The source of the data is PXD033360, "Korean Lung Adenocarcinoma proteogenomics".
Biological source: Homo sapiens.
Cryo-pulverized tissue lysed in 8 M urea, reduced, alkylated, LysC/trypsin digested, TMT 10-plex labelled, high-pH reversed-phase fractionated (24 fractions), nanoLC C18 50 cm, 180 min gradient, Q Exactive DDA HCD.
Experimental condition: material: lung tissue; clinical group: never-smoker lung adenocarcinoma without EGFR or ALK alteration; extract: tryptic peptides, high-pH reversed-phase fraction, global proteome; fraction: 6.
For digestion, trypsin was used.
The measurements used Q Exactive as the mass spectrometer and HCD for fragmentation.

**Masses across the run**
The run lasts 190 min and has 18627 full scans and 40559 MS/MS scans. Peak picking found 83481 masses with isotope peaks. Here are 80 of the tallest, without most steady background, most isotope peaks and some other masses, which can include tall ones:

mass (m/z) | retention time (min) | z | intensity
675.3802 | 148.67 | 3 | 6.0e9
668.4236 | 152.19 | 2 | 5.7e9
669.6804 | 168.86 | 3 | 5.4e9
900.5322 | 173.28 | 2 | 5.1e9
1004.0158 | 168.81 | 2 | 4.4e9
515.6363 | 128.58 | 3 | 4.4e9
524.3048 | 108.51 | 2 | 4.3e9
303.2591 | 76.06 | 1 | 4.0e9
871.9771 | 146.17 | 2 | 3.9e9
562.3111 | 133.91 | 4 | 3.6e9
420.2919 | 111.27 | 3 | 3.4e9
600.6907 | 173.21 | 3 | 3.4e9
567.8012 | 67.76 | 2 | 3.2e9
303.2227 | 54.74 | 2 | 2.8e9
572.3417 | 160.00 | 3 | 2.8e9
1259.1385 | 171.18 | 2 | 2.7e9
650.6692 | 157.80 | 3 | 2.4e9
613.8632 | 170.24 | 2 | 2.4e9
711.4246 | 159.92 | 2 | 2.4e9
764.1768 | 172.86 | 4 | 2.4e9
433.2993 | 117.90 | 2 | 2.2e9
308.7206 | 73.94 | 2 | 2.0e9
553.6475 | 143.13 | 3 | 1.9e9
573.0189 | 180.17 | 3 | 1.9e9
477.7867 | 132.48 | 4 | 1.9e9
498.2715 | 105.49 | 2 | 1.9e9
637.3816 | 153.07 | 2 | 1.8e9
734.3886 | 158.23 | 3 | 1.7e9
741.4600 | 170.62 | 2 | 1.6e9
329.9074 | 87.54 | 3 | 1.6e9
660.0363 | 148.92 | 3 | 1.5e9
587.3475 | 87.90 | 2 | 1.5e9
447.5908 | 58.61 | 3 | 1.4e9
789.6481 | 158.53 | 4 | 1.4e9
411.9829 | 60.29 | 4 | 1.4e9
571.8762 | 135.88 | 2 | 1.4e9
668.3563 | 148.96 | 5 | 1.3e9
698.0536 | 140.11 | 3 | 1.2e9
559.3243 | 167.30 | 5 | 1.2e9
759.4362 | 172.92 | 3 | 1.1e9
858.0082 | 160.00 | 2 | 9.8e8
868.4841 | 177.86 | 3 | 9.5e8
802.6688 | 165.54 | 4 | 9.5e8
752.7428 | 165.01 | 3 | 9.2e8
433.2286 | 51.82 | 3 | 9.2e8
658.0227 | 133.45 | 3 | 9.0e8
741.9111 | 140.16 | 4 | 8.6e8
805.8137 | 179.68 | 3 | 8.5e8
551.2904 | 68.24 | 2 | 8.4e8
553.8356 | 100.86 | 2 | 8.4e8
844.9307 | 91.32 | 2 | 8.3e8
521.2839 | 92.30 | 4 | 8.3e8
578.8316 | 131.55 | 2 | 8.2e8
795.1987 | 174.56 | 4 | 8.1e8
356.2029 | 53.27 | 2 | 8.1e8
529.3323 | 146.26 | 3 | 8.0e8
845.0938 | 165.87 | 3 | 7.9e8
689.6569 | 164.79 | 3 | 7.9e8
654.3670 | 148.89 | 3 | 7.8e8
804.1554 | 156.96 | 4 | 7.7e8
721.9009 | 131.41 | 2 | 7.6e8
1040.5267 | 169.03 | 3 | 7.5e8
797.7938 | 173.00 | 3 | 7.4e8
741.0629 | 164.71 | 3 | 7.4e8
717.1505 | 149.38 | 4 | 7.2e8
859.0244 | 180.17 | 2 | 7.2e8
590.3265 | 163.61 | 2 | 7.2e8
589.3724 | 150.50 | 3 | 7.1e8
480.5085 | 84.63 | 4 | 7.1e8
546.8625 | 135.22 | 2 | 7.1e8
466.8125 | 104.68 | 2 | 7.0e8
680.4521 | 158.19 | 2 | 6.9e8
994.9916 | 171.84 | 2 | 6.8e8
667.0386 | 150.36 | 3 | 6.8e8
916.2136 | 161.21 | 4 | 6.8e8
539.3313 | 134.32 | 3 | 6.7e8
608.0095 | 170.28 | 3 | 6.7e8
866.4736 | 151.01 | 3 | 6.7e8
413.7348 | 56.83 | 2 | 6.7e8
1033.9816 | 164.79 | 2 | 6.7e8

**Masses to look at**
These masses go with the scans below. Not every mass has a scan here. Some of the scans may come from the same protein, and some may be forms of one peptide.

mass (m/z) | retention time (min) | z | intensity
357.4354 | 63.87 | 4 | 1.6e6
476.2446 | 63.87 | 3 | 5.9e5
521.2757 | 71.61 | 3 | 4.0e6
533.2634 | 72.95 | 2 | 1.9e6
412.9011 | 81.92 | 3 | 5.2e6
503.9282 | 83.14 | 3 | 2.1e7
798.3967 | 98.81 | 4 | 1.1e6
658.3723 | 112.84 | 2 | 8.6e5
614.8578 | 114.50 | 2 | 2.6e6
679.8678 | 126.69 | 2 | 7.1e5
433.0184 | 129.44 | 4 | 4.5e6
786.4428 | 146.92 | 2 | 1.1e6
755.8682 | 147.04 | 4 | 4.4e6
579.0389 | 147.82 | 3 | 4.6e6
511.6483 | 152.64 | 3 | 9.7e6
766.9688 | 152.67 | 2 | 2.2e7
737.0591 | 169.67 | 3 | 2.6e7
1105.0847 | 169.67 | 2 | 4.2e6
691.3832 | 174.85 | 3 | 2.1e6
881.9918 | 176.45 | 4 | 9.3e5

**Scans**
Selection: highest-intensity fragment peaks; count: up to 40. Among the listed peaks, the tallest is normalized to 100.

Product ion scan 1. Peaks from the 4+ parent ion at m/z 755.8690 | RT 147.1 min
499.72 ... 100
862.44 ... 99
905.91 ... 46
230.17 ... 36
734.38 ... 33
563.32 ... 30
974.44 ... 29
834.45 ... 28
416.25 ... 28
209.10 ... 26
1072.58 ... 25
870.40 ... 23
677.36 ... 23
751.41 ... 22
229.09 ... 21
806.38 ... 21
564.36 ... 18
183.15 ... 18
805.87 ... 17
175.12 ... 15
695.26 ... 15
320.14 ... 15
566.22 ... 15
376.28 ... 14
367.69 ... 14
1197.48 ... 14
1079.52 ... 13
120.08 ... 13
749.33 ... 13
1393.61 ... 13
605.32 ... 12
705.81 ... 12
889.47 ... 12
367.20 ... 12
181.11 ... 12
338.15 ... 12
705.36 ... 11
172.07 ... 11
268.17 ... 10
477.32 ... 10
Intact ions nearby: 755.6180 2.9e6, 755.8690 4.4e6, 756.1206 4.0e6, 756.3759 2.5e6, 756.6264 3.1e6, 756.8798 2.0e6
Peak identities: 175.12 [y1 +R], 566.22 [y4 +AC[Carbamidomethyl]C[Carbamidomethyl]], 695.26 [y5 +E], 499.72 [y7++ +FR], 705.81 [y11++], 749.33 [y12++ +S], 805.87 [y13++ +L], 870.40 [y14++ +E], 905.91 [y15++ +A], 974.44 [y16++ +H], 1079.52 [y18++ +PI], 416.25 [b1 +[TMT6plex]-W], 563.32 [b2 +F], 677.36 [b3 +N], 734.38 [b4 +G], 862.44 [b5 +Q], 1072.58 [b7 +PI], 605.32 [b8++ +H], 705.36 [b10++ +AE], 1197.48 [y9-NH3], 1393.61 [y11-NH3], 834.45 [a5], 172.07 [int. NG], 181.11 [int. HA-CO], 209.10 [int. HA], 320.14 [int. HAE-H2O], 338.15 [int. HAE], 120.08 [Imm-F], 230.17 [intact tag], 806.38 [y13++ iso1]
Plausible peptides:
1) [TMT6plex]-WFNGQPIHAELSPVTDFREAC[Carbamidomethyl]C[Carbamidomethyl]R picked at isotope +1	99%
From: Splicing factor U2AF 35 kDa subunit (U2AF1, Q01081)

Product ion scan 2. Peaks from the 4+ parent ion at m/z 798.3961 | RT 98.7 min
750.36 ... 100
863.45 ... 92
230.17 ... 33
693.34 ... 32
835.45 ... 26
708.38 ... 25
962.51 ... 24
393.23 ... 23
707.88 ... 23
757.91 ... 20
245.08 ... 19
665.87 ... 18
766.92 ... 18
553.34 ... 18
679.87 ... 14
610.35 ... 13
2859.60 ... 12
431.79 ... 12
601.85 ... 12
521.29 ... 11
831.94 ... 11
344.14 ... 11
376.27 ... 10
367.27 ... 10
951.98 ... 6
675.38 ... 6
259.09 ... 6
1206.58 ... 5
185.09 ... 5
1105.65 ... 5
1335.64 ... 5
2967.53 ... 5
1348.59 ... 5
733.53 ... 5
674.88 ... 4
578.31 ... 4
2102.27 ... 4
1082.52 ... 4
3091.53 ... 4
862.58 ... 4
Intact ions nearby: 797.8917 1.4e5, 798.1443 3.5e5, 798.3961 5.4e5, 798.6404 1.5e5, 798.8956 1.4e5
Peak identities: 376.27 [y1 +K[TMT6plex]], 733.53 [y2 +K[TMT6plex]], 367.27 [y2++], 862.58 [y3 +E], 431.79 [y3++], 1105.65 [y5 +NE], 553.34 [y5++], 610.35 [y6++ +N], 674.88 [y7++ +E], 393.23 [b1 +[TMT6plex]-Y], 521.29 [b2 +Q], 578.31 [b3 +G], 693.34 [b4 +D], 750.36 [b5 +G], 863.45 [b6 +I], 962.51 [b7 +V], 1206.58 [b9 +ED], 601.85 [y6-NH3++], 665.87 [y7-H2O++], 835.45 [a6], 245.08 [int. ED], 259.09 [int. EE], 344.14 [int. VED], 230.17 [intact tag], 675.38 [y7++ iso1]
Plausible peptides:
1) [TMT6plex]-YQGDGIVEDEEETM[Oxidation]ENNEEK[TMT6plex]K[TMT6plex] picked at isotope +1	90%
From: Bcl-2-associated transcription factor 1 (BCLAF1, Q9NYF8)

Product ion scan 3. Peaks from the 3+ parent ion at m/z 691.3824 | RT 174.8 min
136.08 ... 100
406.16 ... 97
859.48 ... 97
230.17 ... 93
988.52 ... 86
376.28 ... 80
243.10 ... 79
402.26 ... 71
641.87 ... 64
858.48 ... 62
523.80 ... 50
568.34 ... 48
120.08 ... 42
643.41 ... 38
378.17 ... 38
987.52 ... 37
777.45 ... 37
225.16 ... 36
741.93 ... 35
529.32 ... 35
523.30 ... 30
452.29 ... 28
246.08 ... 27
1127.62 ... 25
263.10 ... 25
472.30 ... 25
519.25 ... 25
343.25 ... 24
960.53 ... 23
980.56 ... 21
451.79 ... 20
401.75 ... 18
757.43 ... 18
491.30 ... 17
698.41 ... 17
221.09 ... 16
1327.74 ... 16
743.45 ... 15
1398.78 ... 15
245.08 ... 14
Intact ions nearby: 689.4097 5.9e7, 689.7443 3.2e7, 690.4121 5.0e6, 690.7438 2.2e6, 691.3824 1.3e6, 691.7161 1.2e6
Peak identities: 376.28 [y1 +K[TMT6plex]], 491.30 [y2 +D], 568.34 [y6++], 641.87 [y7++ +F], 698.41 [y8++ +I], 741.93 [y9++ +S], 777.45 [y10++ +A], 243.10 [b2 +[Acetyl]-AE], 406.16 [b3 +Y], 519.25 [b4 +L], 378.17 [a3], 120.08 [Imm-F], 136.08 [Imm-Y], 230.17 [intact tag]
Plausible peptides:
1) [Acetyl]-AEYLASIFGTEK[TMT6plex]DK[TMT6plex]	99%
From: Splicing factor U2AF 35 kDa subunit (U2AF1, Q01081) (or a close relative)

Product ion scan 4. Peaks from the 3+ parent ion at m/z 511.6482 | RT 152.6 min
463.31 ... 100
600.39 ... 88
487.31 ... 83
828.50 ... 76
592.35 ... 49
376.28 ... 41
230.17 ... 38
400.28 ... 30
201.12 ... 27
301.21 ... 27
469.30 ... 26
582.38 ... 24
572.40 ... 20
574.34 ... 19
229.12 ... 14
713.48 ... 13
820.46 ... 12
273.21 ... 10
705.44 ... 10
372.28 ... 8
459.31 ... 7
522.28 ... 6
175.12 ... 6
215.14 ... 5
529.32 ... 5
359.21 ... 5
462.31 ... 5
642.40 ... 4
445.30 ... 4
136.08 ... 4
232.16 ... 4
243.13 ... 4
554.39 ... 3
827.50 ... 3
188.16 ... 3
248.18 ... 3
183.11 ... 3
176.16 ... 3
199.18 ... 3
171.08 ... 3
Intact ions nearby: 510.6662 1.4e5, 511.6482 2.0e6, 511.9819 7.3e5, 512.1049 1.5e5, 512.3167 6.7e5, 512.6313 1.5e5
Peak identities: 376.28 [y1 +K[TMT6plex]], 463.31 [y2 +S], 232.16 [y2++], 592.35 [y3 +E], 705.44 [y4 +L], 820.46 [y5 +D], 301.21 [b1 +[TMT6plex]-A], 400.28 [b2 +V], 487.31 [b3 +S], 600.39 [b4 +L], 713.48 [b5 +I], 828.50 [b6 +D], 445.30 [y2-H2O], 574.34 [y3-H2O], 469.30 [b3-H2O], 582.38 [b4-H2O], 273.21 [a1], 372.28 [a2], 459.31 [a3], 572.40 [a4], 183.11 [int. SL-H2O], 201.12 [int. SL], 215.14 [int. LE-CO], 229.12 [int. ID], 243.13 [int. LE], 230.17 [intact tag]
Plausible peptides:
1) [TMT6plex]-AVSLIDLESK[TMT6plex]	99%
From: Epidermal growth factor receptor kinase substrate 8 (EPS8, Q12929)

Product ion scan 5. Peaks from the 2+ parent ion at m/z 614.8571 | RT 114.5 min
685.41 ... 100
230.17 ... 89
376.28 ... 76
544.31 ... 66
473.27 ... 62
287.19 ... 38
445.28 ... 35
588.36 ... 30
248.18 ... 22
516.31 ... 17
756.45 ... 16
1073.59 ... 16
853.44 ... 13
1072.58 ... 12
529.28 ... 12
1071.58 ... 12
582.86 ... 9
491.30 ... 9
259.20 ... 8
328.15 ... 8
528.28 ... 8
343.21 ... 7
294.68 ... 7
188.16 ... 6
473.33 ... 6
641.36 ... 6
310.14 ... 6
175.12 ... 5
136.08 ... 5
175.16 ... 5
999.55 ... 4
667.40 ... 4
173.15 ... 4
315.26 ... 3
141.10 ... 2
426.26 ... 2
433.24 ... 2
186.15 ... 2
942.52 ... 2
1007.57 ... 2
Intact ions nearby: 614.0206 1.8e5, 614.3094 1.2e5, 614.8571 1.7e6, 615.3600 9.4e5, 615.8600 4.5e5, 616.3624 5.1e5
Peak identities: 376.28 [y1 +K[TMT6plex]], 491.30 [y2 +D], 588.36 [y3 +P], 685.41 [y4 +P], 343.21 [y4++], 756.45 [y5 +A], 942.52 [y6 +W], 287.19 [b1 +[TMT6plex]-G], 473.27 [b2 +W], 544.31 [b3 +A], 641.36 [b4 +P], 853.44 [b6 +PD], 667.40 [y4-H2O], 259.20 [a1], 445.28 [a2], 516.31 [a3], 310.14 [int. PPD], 230.17 [intact tag]
Plausible peptides:
1) [TMT6plex]-GWAPPDK[TMT6plex]	99%
From: Metalloproteinase inhibitor 3 (TIMP3, P35625)

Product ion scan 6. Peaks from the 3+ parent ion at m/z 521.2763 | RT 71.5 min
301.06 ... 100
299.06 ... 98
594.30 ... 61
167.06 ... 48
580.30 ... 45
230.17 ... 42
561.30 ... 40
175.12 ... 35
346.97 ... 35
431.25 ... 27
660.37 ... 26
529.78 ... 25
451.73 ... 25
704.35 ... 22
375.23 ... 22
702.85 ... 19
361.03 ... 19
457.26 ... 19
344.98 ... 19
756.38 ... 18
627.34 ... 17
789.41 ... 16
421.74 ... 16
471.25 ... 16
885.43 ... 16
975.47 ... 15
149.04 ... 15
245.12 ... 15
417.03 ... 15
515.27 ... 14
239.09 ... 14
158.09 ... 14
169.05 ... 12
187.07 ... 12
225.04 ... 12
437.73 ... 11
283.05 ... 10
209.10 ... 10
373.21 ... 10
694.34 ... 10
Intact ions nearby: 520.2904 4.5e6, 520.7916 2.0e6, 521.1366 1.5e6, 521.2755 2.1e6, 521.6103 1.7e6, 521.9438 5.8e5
Peak identities: 175.12 [y1 +R], 375.23 [y3 +LS], 561.30 [y5 +GE], 660.37 [y6 +V], 789.41 [y7 +E], 975.47 [y9 +GE], 431.25 [b3 +[TMT6plex]-GGS], 451.73 [b7++], 529.78 [b9++ +VG], 594.30 [b10++ +E], 158.09 [y1-NH3], 245.12 [y2-NH3], 627.34 [b5-NH3], 756.38 [b6-NH3], 885.43 [b7-NH3], 515.27 [precursor-H2O+++], 230.17 [intact tag]
Plausible peptides:
1) [TMT6plex]-GGSRGEEVGELSR	99%
From: 2',3'-cyclic-nucleotide 3'-phosphodiesterase (CNP, P09543)

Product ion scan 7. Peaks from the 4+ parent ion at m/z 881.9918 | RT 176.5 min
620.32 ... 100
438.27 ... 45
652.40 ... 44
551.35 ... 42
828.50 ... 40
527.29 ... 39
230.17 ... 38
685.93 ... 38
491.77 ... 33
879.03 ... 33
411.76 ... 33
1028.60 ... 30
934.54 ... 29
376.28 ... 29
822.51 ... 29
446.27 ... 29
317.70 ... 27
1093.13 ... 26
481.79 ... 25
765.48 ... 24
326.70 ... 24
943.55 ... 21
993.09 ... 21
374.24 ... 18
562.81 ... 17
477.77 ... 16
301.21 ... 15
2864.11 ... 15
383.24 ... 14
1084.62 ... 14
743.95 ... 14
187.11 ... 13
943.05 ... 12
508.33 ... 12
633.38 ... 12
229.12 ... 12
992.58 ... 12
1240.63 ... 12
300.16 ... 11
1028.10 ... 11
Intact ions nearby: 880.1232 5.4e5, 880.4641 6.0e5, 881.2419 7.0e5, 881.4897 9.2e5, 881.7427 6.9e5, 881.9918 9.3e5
Peak identities: 376.28 [y1 +K[TMT6plex]], 633.38 [y3 +QE], 508.33 [y6++ +ILR], 685.93 [y9++ +LLE], 828.50 [y12++ +GLD], 879.03 [y13++ +T], 943.05 [y14++ +Q], 992.58 [y15++ +V], 1028.10 [y16++ +A], 301.21 [b1 +[TMT6plex]-A], 438.27 [b2 +H], 551.35 [b3 +I], 652.40 [b4 +T], 326.70 [b4++], 765.48 [b5 +L], 383.24 [b5++], 822.51 [b6 +G], 411.76 [b6++], 491.77 [b7++ +C[Carbamidomethyl]], 527.29 [b8++ +A], 562.81 [b9++ +A], 620.32 [b10++ +D], 934.54 [y14-NH3++], 317.70 [b4-H2O++], 374.24 [b5-H2O++], 229.12 [int. VE], 300.16 [int. VEA], 230.17 [intact tag], 943.55 [y14++ iso1], 993.09 [y15++ iso1], 1028.60 [y16++ iso1]
Plausible peptides:
1) [TMT6plex]-AHITLGC[Carbamidomethyl]AADVEAVQTGLDLLEILRQEK[TMT6plex] picked at isotope +3	99%
From: 2',3'-cyclic-nucleotide 3'-phosphodiesterase (CNP, P09543)

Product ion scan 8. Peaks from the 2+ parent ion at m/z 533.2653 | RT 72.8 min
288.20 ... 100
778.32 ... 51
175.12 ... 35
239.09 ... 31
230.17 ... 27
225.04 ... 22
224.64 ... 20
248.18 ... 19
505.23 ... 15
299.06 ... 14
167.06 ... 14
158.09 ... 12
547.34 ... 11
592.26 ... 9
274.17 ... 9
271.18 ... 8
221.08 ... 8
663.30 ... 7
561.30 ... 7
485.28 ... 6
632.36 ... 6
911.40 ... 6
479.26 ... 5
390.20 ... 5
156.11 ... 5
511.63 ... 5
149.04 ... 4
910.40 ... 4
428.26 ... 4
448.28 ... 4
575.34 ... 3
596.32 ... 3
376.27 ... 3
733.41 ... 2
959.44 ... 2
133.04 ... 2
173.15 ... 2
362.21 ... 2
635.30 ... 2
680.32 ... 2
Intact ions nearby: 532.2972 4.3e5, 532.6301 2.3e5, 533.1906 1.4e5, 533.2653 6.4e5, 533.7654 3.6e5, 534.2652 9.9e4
Peak identities: 175.12 [y1 +R], 288.20 [y2 +L], 561.30 [y5 +SAD], 390.20 [b1 +[TMT6plex]-C[Carbamidomethyl]], 505.23 [b2 +D], 592.26 [b3 +S], 663.30 [b4 +A], 778.32 [b5 +D], 158.09 [y1-NH3], 271.18 [y2-NH3], 362.21 [a1], 635.30 [a4], 133.04 [Imm-C(cam)], 230.17 [intact tag]
Plausible peptides:
1) [TMT6plex]-C[Carbamidomethyl]DSADLR	99%
From: Bcl-2-associated transcription factor 1 (BCLAF1, Q9NYF8)

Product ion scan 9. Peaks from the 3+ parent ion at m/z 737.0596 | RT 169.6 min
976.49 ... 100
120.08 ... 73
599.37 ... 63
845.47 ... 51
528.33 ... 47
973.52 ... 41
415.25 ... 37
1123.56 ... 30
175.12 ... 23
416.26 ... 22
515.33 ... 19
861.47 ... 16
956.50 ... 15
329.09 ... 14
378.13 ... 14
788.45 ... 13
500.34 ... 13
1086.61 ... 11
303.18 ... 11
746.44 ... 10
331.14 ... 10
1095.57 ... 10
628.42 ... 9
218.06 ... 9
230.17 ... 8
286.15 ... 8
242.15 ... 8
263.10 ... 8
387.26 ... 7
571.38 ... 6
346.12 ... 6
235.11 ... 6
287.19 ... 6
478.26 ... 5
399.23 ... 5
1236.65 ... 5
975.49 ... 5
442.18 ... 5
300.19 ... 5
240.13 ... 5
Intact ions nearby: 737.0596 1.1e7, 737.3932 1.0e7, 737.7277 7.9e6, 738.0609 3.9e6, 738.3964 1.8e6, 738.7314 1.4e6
Peak identities: 175.12 [y1 +R], 303.18 [y2 +Q], 416.26 [y3 +L], 515.33 [y4 +V], 628.42 [y5 +I], 788.45 [y6 +C[Carbamidomethyl]], 845.47 [y7 +G], 973.52 [y8 +Q], 1086.61 [y9 +I], 287.19 [b1 +[TMT6plex]-G], 415.25 [b2 +Q], 528.33 [b3 +I], 599.37 [b4 +A], 746.44 [b5 +F], 861.47 [b6 +D], 976.49 [b7 +D], 1123.56 [b8 +F], 1236.65 [b9 +I], 286.15 [y2-NH3], 399.23 [y3-NH3], 956.50 [y8-NH3], 387.26 [a2], 500.34 [a3], 571.38 [a4], 1095.57 [a8], 218.06 [int. GC[Carbamidomethyl]], 235.11 [int. FD-CO], 242.15 [int. QI], 263.10 [int. FD], 331.14 [int. GC[Carbamidomethyl]I], 346.12 [int. QGC[Carbamidomethyl]], 378.13 [int. FDD], 120.08 [Imm-F], 230.17 [intact tag]
Plausible peptides:
1) [TMT6plex]-GQIAFDDFIQGC[Carbamidomethyl]IVLQR	99%
From: Programmed cell death protein 6 (PDCD6, O75340)

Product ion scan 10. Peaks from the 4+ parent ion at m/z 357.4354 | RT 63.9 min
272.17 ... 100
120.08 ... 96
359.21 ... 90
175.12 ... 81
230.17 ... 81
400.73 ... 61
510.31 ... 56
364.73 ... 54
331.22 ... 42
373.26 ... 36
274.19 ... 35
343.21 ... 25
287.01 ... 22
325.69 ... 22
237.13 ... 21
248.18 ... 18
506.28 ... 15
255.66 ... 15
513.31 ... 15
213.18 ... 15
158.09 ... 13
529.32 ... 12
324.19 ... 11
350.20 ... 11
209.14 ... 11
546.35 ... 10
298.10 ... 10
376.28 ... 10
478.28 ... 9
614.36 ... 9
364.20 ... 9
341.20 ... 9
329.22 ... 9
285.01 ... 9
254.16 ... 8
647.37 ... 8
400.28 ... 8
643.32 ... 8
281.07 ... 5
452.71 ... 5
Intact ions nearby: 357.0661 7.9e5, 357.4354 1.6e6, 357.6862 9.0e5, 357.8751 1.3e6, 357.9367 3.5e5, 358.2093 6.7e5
Peak identities: 175.12 [y1 +R], 274.19 [y2 +V], 373.26 [y3 +V], 510.31 [y4 +H], 255.66 [y4++], 647.37 [y5 +H], 324.19 [y5++], 359.21 [b1 +[TMT6plex]-E], 506.28 [b2 +F], 158.09 [y1-NH3], 452.71 [y7-NH3++], 331.22 [a1], 478.28 [a2], 209.14 [int. HV-CO], 237.13 [int. HV], 298.10 [int. C[Carbamidomethyl]H], 120.08 [Imm-F], 230.17 [intact tag]
Plausible peptides:
1) [TMT6plex]-EFNC[Carbamidomethyl]HHVVR	99%
From: Insulin-like growth factor 1 receptor (IGF1R, P08069)

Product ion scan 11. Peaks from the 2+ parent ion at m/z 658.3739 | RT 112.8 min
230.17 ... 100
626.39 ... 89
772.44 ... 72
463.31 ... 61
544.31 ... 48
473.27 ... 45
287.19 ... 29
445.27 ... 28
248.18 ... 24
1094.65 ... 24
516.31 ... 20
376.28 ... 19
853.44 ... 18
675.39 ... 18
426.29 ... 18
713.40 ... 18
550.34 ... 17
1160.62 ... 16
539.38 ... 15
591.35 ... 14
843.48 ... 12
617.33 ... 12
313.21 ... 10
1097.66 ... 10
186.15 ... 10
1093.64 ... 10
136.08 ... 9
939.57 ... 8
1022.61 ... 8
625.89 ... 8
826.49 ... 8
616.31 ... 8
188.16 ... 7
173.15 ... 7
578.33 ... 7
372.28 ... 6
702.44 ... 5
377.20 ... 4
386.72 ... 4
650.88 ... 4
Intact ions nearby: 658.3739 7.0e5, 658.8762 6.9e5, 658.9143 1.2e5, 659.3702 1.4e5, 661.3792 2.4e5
Relative to scan 5, this peptide measures about 87.03 Da heavier. Recurring here: that scan's b1, b2, b3 and b6. Shifted by that mass, divided by the ion's charge: scan 5's y1 to 463.31 (y2 here), y2 to 578.33 (y3 here), y3 to 675.39 (y4 here), y4 to 772.44 (y5 here), y4++ to 386.72 (y5++ here).
Peak identities: 463.31 [y2 +K[TMT6plex]S], 578.33 [y3 +D], 675.39 [y4 +P], 772.44 [y5 +P], 386.72 [y5++], 843.48 [y6 +A], 287.19 [b1 +[TMT6plex]-G], 473.27 [b2 +W], 544.31 [b3 +A], 853.44 [b6 +PPD], 445.27 [a2], 516.31 [a3], 230.17 [intact tag]
Plausible peptides:
1) [TMT6plex]-GWAPPDK[TMT6plex]S	99%
From: Metalloproteinase inhibitor 3 (TIMP3, P35625)

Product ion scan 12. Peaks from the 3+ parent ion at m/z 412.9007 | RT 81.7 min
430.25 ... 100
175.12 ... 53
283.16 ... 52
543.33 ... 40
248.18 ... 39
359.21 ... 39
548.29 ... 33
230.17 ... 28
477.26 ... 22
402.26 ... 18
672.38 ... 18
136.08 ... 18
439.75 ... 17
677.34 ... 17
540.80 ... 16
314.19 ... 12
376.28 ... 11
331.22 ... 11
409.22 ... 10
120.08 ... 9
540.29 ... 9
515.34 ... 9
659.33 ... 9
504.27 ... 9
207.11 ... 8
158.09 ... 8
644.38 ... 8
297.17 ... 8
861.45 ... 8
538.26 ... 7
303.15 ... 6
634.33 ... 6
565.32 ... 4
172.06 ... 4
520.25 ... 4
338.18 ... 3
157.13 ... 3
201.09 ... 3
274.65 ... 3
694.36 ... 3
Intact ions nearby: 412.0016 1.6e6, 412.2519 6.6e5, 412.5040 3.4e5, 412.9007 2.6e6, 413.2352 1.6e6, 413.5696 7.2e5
Peak identities: 175.12 [y1 +R], 331.22 [y2 +R], 565.32 [y4 +AY], 283.16 [y4++], 694.36 [y5 +E], 439.75 [y7++ +AL], 359.21 [b1 +[TMT6plex]-E], 430.25 [b2 +A], 543.33 [b3 +L], 672.38 [b4 +E], 158.09 [y1-NH3], 314.19 [y2-NH3], 477.26 [y3-NH3], 548.29 [y4-NH3], 274.65 [y4-NH3++], 677.34 [y5-NH3], 861.45 [y7-NH3], 402.26 [a2], 515.34 [a3], 644.38 [a4], 201.09 [int. EA], 520.25 [int. EAYR], 136.08 [Imm-Y], 230.17 [intact tag]
Plausible peptides:
1) [TMT6plex]-EALEAYRR	99%
From: DNA polymerase epsilon subunit 3 (POLE3, Q9NRF9)

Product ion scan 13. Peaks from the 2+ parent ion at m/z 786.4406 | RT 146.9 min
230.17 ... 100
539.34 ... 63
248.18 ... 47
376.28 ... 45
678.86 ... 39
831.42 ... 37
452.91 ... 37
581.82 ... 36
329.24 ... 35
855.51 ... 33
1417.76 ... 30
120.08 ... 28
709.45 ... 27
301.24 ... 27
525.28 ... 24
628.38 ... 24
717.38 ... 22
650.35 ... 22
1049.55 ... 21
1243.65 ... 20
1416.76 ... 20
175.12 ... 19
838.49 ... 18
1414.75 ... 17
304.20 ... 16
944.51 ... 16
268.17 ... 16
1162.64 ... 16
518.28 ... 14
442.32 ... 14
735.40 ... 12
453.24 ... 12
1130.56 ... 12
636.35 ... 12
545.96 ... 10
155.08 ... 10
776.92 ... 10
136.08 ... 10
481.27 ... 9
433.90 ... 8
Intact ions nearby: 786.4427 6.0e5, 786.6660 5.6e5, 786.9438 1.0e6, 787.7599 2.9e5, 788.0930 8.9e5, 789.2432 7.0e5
Peak identities: 175.12 [y1 +R], 628.38 [y6], 855.51 [y8 +NI], 1130.56 [y10 +C[Carbamidomethyl]D], 1243.65 [y11 +I], 329.24 [b1 +[TMT6plex]-V], 442.32 [b2 +I], 717.38 [b4 +C[Carbamidomethyl]D], 831.42 [b5 +N], 944.51 [b6 +I], 301.24 [a1], 268.17 [int. IPG], 230.17 [intact tag]
Plausible peptides:
1) [TMT6plex]-VIC[Carbamidomethyl]DNIPGLVSR	99%
From: Protein Wnt-2b (WNT2B, Q93097)

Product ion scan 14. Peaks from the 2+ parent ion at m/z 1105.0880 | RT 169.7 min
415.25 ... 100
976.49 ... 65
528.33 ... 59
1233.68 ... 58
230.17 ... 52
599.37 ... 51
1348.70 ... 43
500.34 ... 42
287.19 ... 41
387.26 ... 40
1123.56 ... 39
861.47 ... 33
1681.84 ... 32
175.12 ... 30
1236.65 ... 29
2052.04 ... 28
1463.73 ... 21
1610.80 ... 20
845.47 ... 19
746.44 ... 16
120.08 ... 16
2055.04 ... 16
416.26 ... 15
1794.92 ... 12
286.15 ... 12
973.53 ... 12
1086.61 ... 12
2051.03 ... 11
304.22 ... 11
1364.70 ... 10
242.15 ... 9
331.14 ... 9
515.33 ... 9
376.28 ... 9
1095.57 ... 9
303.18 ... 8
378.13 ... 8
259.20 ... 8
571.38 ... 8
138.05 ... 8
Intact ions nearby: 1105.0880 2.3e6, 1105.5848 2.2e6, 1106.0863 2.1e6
Same neutral mass as scan 9, at another charge and at about the same time. Recurring here: that scan's b9, y1, y2, y3, y4, y7, y8 and y9.
Peak identities: 175.12 [y1 +R], 303.18 [y2 +Q], 416.26 [y3 +L], 515.33 [y4 +V], 845.47 [y7 +GC[Carbamidomethyl]I], 973.53 [y8 +Q], 1086.61 [y9 +I], 1233.68 [y10 +F], 1348.70 [y11 +D], 1463.73 [y12 +D], 1610.80 [y13 +F], 1681.84 [y14 +A], 1794.92 [y15 +I], 287.19 [b1 +[TMT6plex]-G], 415.25 [b2 +Q], 528.33 [b3 +I], 599.37 [b4 +A], 746.44 [b5 +F], 861.47 [b6 +D], 976.49 [b7 +D], 1123.56 [b8 +F], 1236.65 [b9 +I], 1364.70 [b10 +Q], 286.15 [y2-NH3], 259.20 [a1], 387.26 [a2], 500.34 [a3], 571.38 [a4], 1095.57 [a8], 242.15 [int. QI], 331.14 [int. GC[Carbamidomethyl]I], 378.13 [int. FDD], 120.08 [Imm-F], 230.17 [intact tag]
Plausible peptides:
1) [TMT6plex]-GQIAFDDFIQGC[Carbamidomethyl]IVLQR	99%
From: Programmed cell death protein 6 (PDCD6, O75340)

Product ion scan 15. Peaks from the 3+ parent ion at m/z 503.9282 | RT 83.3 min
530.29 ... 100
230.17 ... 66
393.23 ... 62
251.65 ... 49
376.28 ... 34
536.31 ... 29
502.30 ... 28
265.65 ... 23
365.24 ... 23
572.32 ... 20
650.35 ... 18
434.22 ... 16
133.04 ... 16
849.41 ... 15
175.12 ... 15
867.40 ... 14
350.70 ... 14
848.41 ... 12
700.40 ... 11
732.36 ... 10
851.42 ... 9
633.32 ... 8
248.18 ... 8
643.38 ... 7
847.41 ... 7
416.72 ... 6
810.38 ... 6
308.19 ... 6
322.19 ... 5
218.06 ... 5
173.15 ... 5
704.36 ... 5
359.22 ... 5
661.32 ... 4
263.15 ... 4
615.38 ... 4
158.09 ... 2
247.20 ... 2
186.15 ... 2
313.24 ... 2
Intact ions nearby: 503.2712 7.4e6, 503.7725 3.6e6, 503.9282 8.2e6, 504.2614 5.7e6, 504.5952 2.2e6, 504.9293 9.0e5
Peak identities: 376.28 [y1 +K[TMT6plex]], 536.31 [y2 +C[Carbamidomethyl]], 650.35 [y3 +N], 810.38 [y4 +C[Carbamidomethyl]], 867.40 [y5 +G], 393.23 [b1 +[TMT6plex]-Y], 530.29 [b2 +H], 265.65 [b2++], 643.38 [b3 +L], 322.19 [b3++], 700.40 [b4 +G], 350.70 [b4++], 633.32 [y3-NH3], 365.24 [a1], 502.30 [a2], 615.38 [a3], 218.06 [int. GC[Carbamidomethyl]], 133.04 [Imm-C(cam)], 230.17 [intact tag]
Plausible peptides:
1) [TMT6plex]-YHLGC[Carbamidomethyl]NC[Carbamidomethyl]K[TMT6plex]	99%
From: Metalloproteinase inhibitor 3 (TIMP3, P35625)

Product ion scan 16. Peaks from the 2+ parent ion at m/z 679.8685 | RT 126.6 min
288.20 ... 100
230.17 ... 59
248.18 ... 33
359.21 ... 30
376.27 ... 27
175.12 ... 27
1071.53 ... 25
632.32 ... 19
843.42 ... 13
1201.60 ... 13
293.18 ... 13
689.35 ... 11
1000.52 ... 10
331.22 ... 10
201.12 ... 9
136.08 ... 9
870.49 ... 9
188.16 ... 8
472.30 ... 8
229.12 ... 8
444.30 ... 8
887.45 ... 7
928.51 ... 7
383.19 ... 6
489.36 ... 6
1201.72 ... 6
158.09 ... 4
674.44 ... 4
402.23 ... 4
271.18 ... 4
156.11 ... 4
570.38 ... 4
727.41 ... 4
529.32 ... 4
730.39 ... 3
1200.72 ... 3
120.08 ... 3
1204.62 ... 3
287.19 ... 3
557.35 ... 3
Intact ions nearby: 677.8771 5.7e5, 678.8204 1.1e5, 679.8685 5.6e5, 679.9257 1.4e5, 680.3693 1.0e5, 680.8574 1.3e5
Peak identities: 175.12 [y1 +R], 288.20 [y2 +I], 727.41 [y7], 1000.52 [y9 +IC[Carbamidomethyl]], 359.21 [b1 +[TMT6plex]-E], 472.30 [b2 +I], 632.32 [b3 +C[Carbamidomethyl]], 689.35 [b4 +G], 843.42 [b6 +PG], 1071.53 [b8 +ID], 158.09 [y1-NH3], 271.18 [y2-NH3], 331.22 [a1], 444.30 [a2], 201.12 [int. ID-CO], 229.12 [int. ID], 383.19 [int. PGID], 230.17 [intact tag]
Plausible peptides:
1) [TMT6plex]-EIC[Carbamidomethyl]GPGIDIR	99%
From: Insulin-like growth factor 1 receptor (IGF1R, P08069)

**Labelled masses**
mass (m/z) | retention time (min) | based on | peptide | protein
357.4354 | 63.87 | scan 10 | [TMT6plex]-EFNC[Carbamidomethyl]HHVVR | IGF1R
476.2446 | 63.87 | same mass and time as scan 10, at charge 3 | [TMT6plex]-EFNC[Carbamidomethyl]HHVVR | IGF1R
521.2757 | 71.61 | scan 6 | [TMT6plex]-GGSRGEEVGELSR | CNP
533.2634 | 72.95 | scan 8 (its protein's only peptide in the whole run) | [TMT6plex]-C[Carbamidomethyl]DSADLR | BCLAF1 (rests on one peptide)
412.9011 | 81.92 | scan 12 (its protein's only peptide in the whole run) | [TMT6plex]-EALEAYRR | POLE3 (rests on one peptide)
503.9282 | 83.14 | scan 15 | [TMT6plex]-YHLGC[Carbamidomethyl]NC[Carbamidomethyl]K[TMT6plex] | TIMP3
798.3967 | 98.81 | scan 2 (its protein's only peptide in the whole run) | [TMT6plex]-YQGDGIVEDEEETM[Oxidation]ENNEEK[TMT6plex]K[TMT6plex] picked at isotope +1 | BCLAF1 (rests on one peptide)
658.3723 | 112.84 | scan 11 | [TMT6plex]-GWAPPDK[TMT6plex]S | TIMP3
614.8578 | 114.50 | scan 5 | [TMT6plex]-GWAPPDK[TMT6plex] | TIMP3
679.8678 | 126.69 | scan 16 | [TMT6plex]-EIC[Carbamidomethyl]GPGIDIR | IGF1R
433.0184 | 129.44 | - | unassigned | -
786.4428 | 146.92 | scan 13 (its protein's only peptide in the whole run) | [TMT6plex]-VIC[Carbamidomethyl]DNIPGLVSR | WNT2B (rests on one peptide)
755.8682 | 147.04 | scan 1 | [TMT6plex]-WFNGQPIHAELSPVTDFREAC[Carbamidomethyl]C[Carbamidomethyl]R picked at isotope +1 | U2AF1
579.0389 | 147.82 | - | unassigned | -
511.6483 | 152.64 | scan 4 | [TMT6plex]-AVSLIDLESK[TMT6plex] | EPS8
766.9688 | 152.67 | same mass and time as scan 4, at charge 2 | [TMT6plex]-AVSLIDLESK[TMT6plex] | EPS8
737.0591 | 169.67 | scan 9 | [TMT6plex]-GQIAFDDFIQGC[Carbamidomethyl]IVLQR | PDCD6
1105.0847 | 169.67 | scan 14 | [TMT6plex]-GQIAFDDFIQGC[Carbamidomethyl]IVLQR | PDCD6
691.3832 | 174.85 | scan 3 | [Acetyl]-AEYLASIFGTEK[TMT6plex]DK[TMT6plex] | U2AF1 (or a close relative)
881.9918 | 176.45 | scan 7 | [TMT6plex]-AHITLGC[Carbamidomethyl]AADVEAVQTGLDLLEILRQEK[TMT6plex] picked at isotope +3 | CNP

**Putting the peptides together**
- Scans 1 and 3: 2 peptides of Splicing factor U2AF 35 kDa subunit (U2AF1, Q01081). These scans cover residues 2-15 and 134-156 of its 240 residues. 1 of the peptides could also come from a close relative.
- Scans 2 and 8: 2 peptides of Bcl-2-associated transcription factor 1 (BCLAF1, Q9NYF8). These scans cover residues 688-694 and 892-912 of its 920 residues.
- Scans 5, 11 and 15: 3 peptides of Metalloproteinase inhibitor 3 (TIMP3, P35625). These scans cover residues 139-146 and 197-204 of its 211 residues.
- Scans 6 and 7: 2 peptides of 2',3'-cyclic-nucleotide 3'-phosphodiesterase (CNP, P09543). These scans cover residues 329-369 of its 421 residues.
- Scans 10 and 16: 2 peptides of Insulin-like growth factor 1 receptor (IGF1R, P08069). These scans cover residues 31-40 and 1056-1064 of its 1367 residues.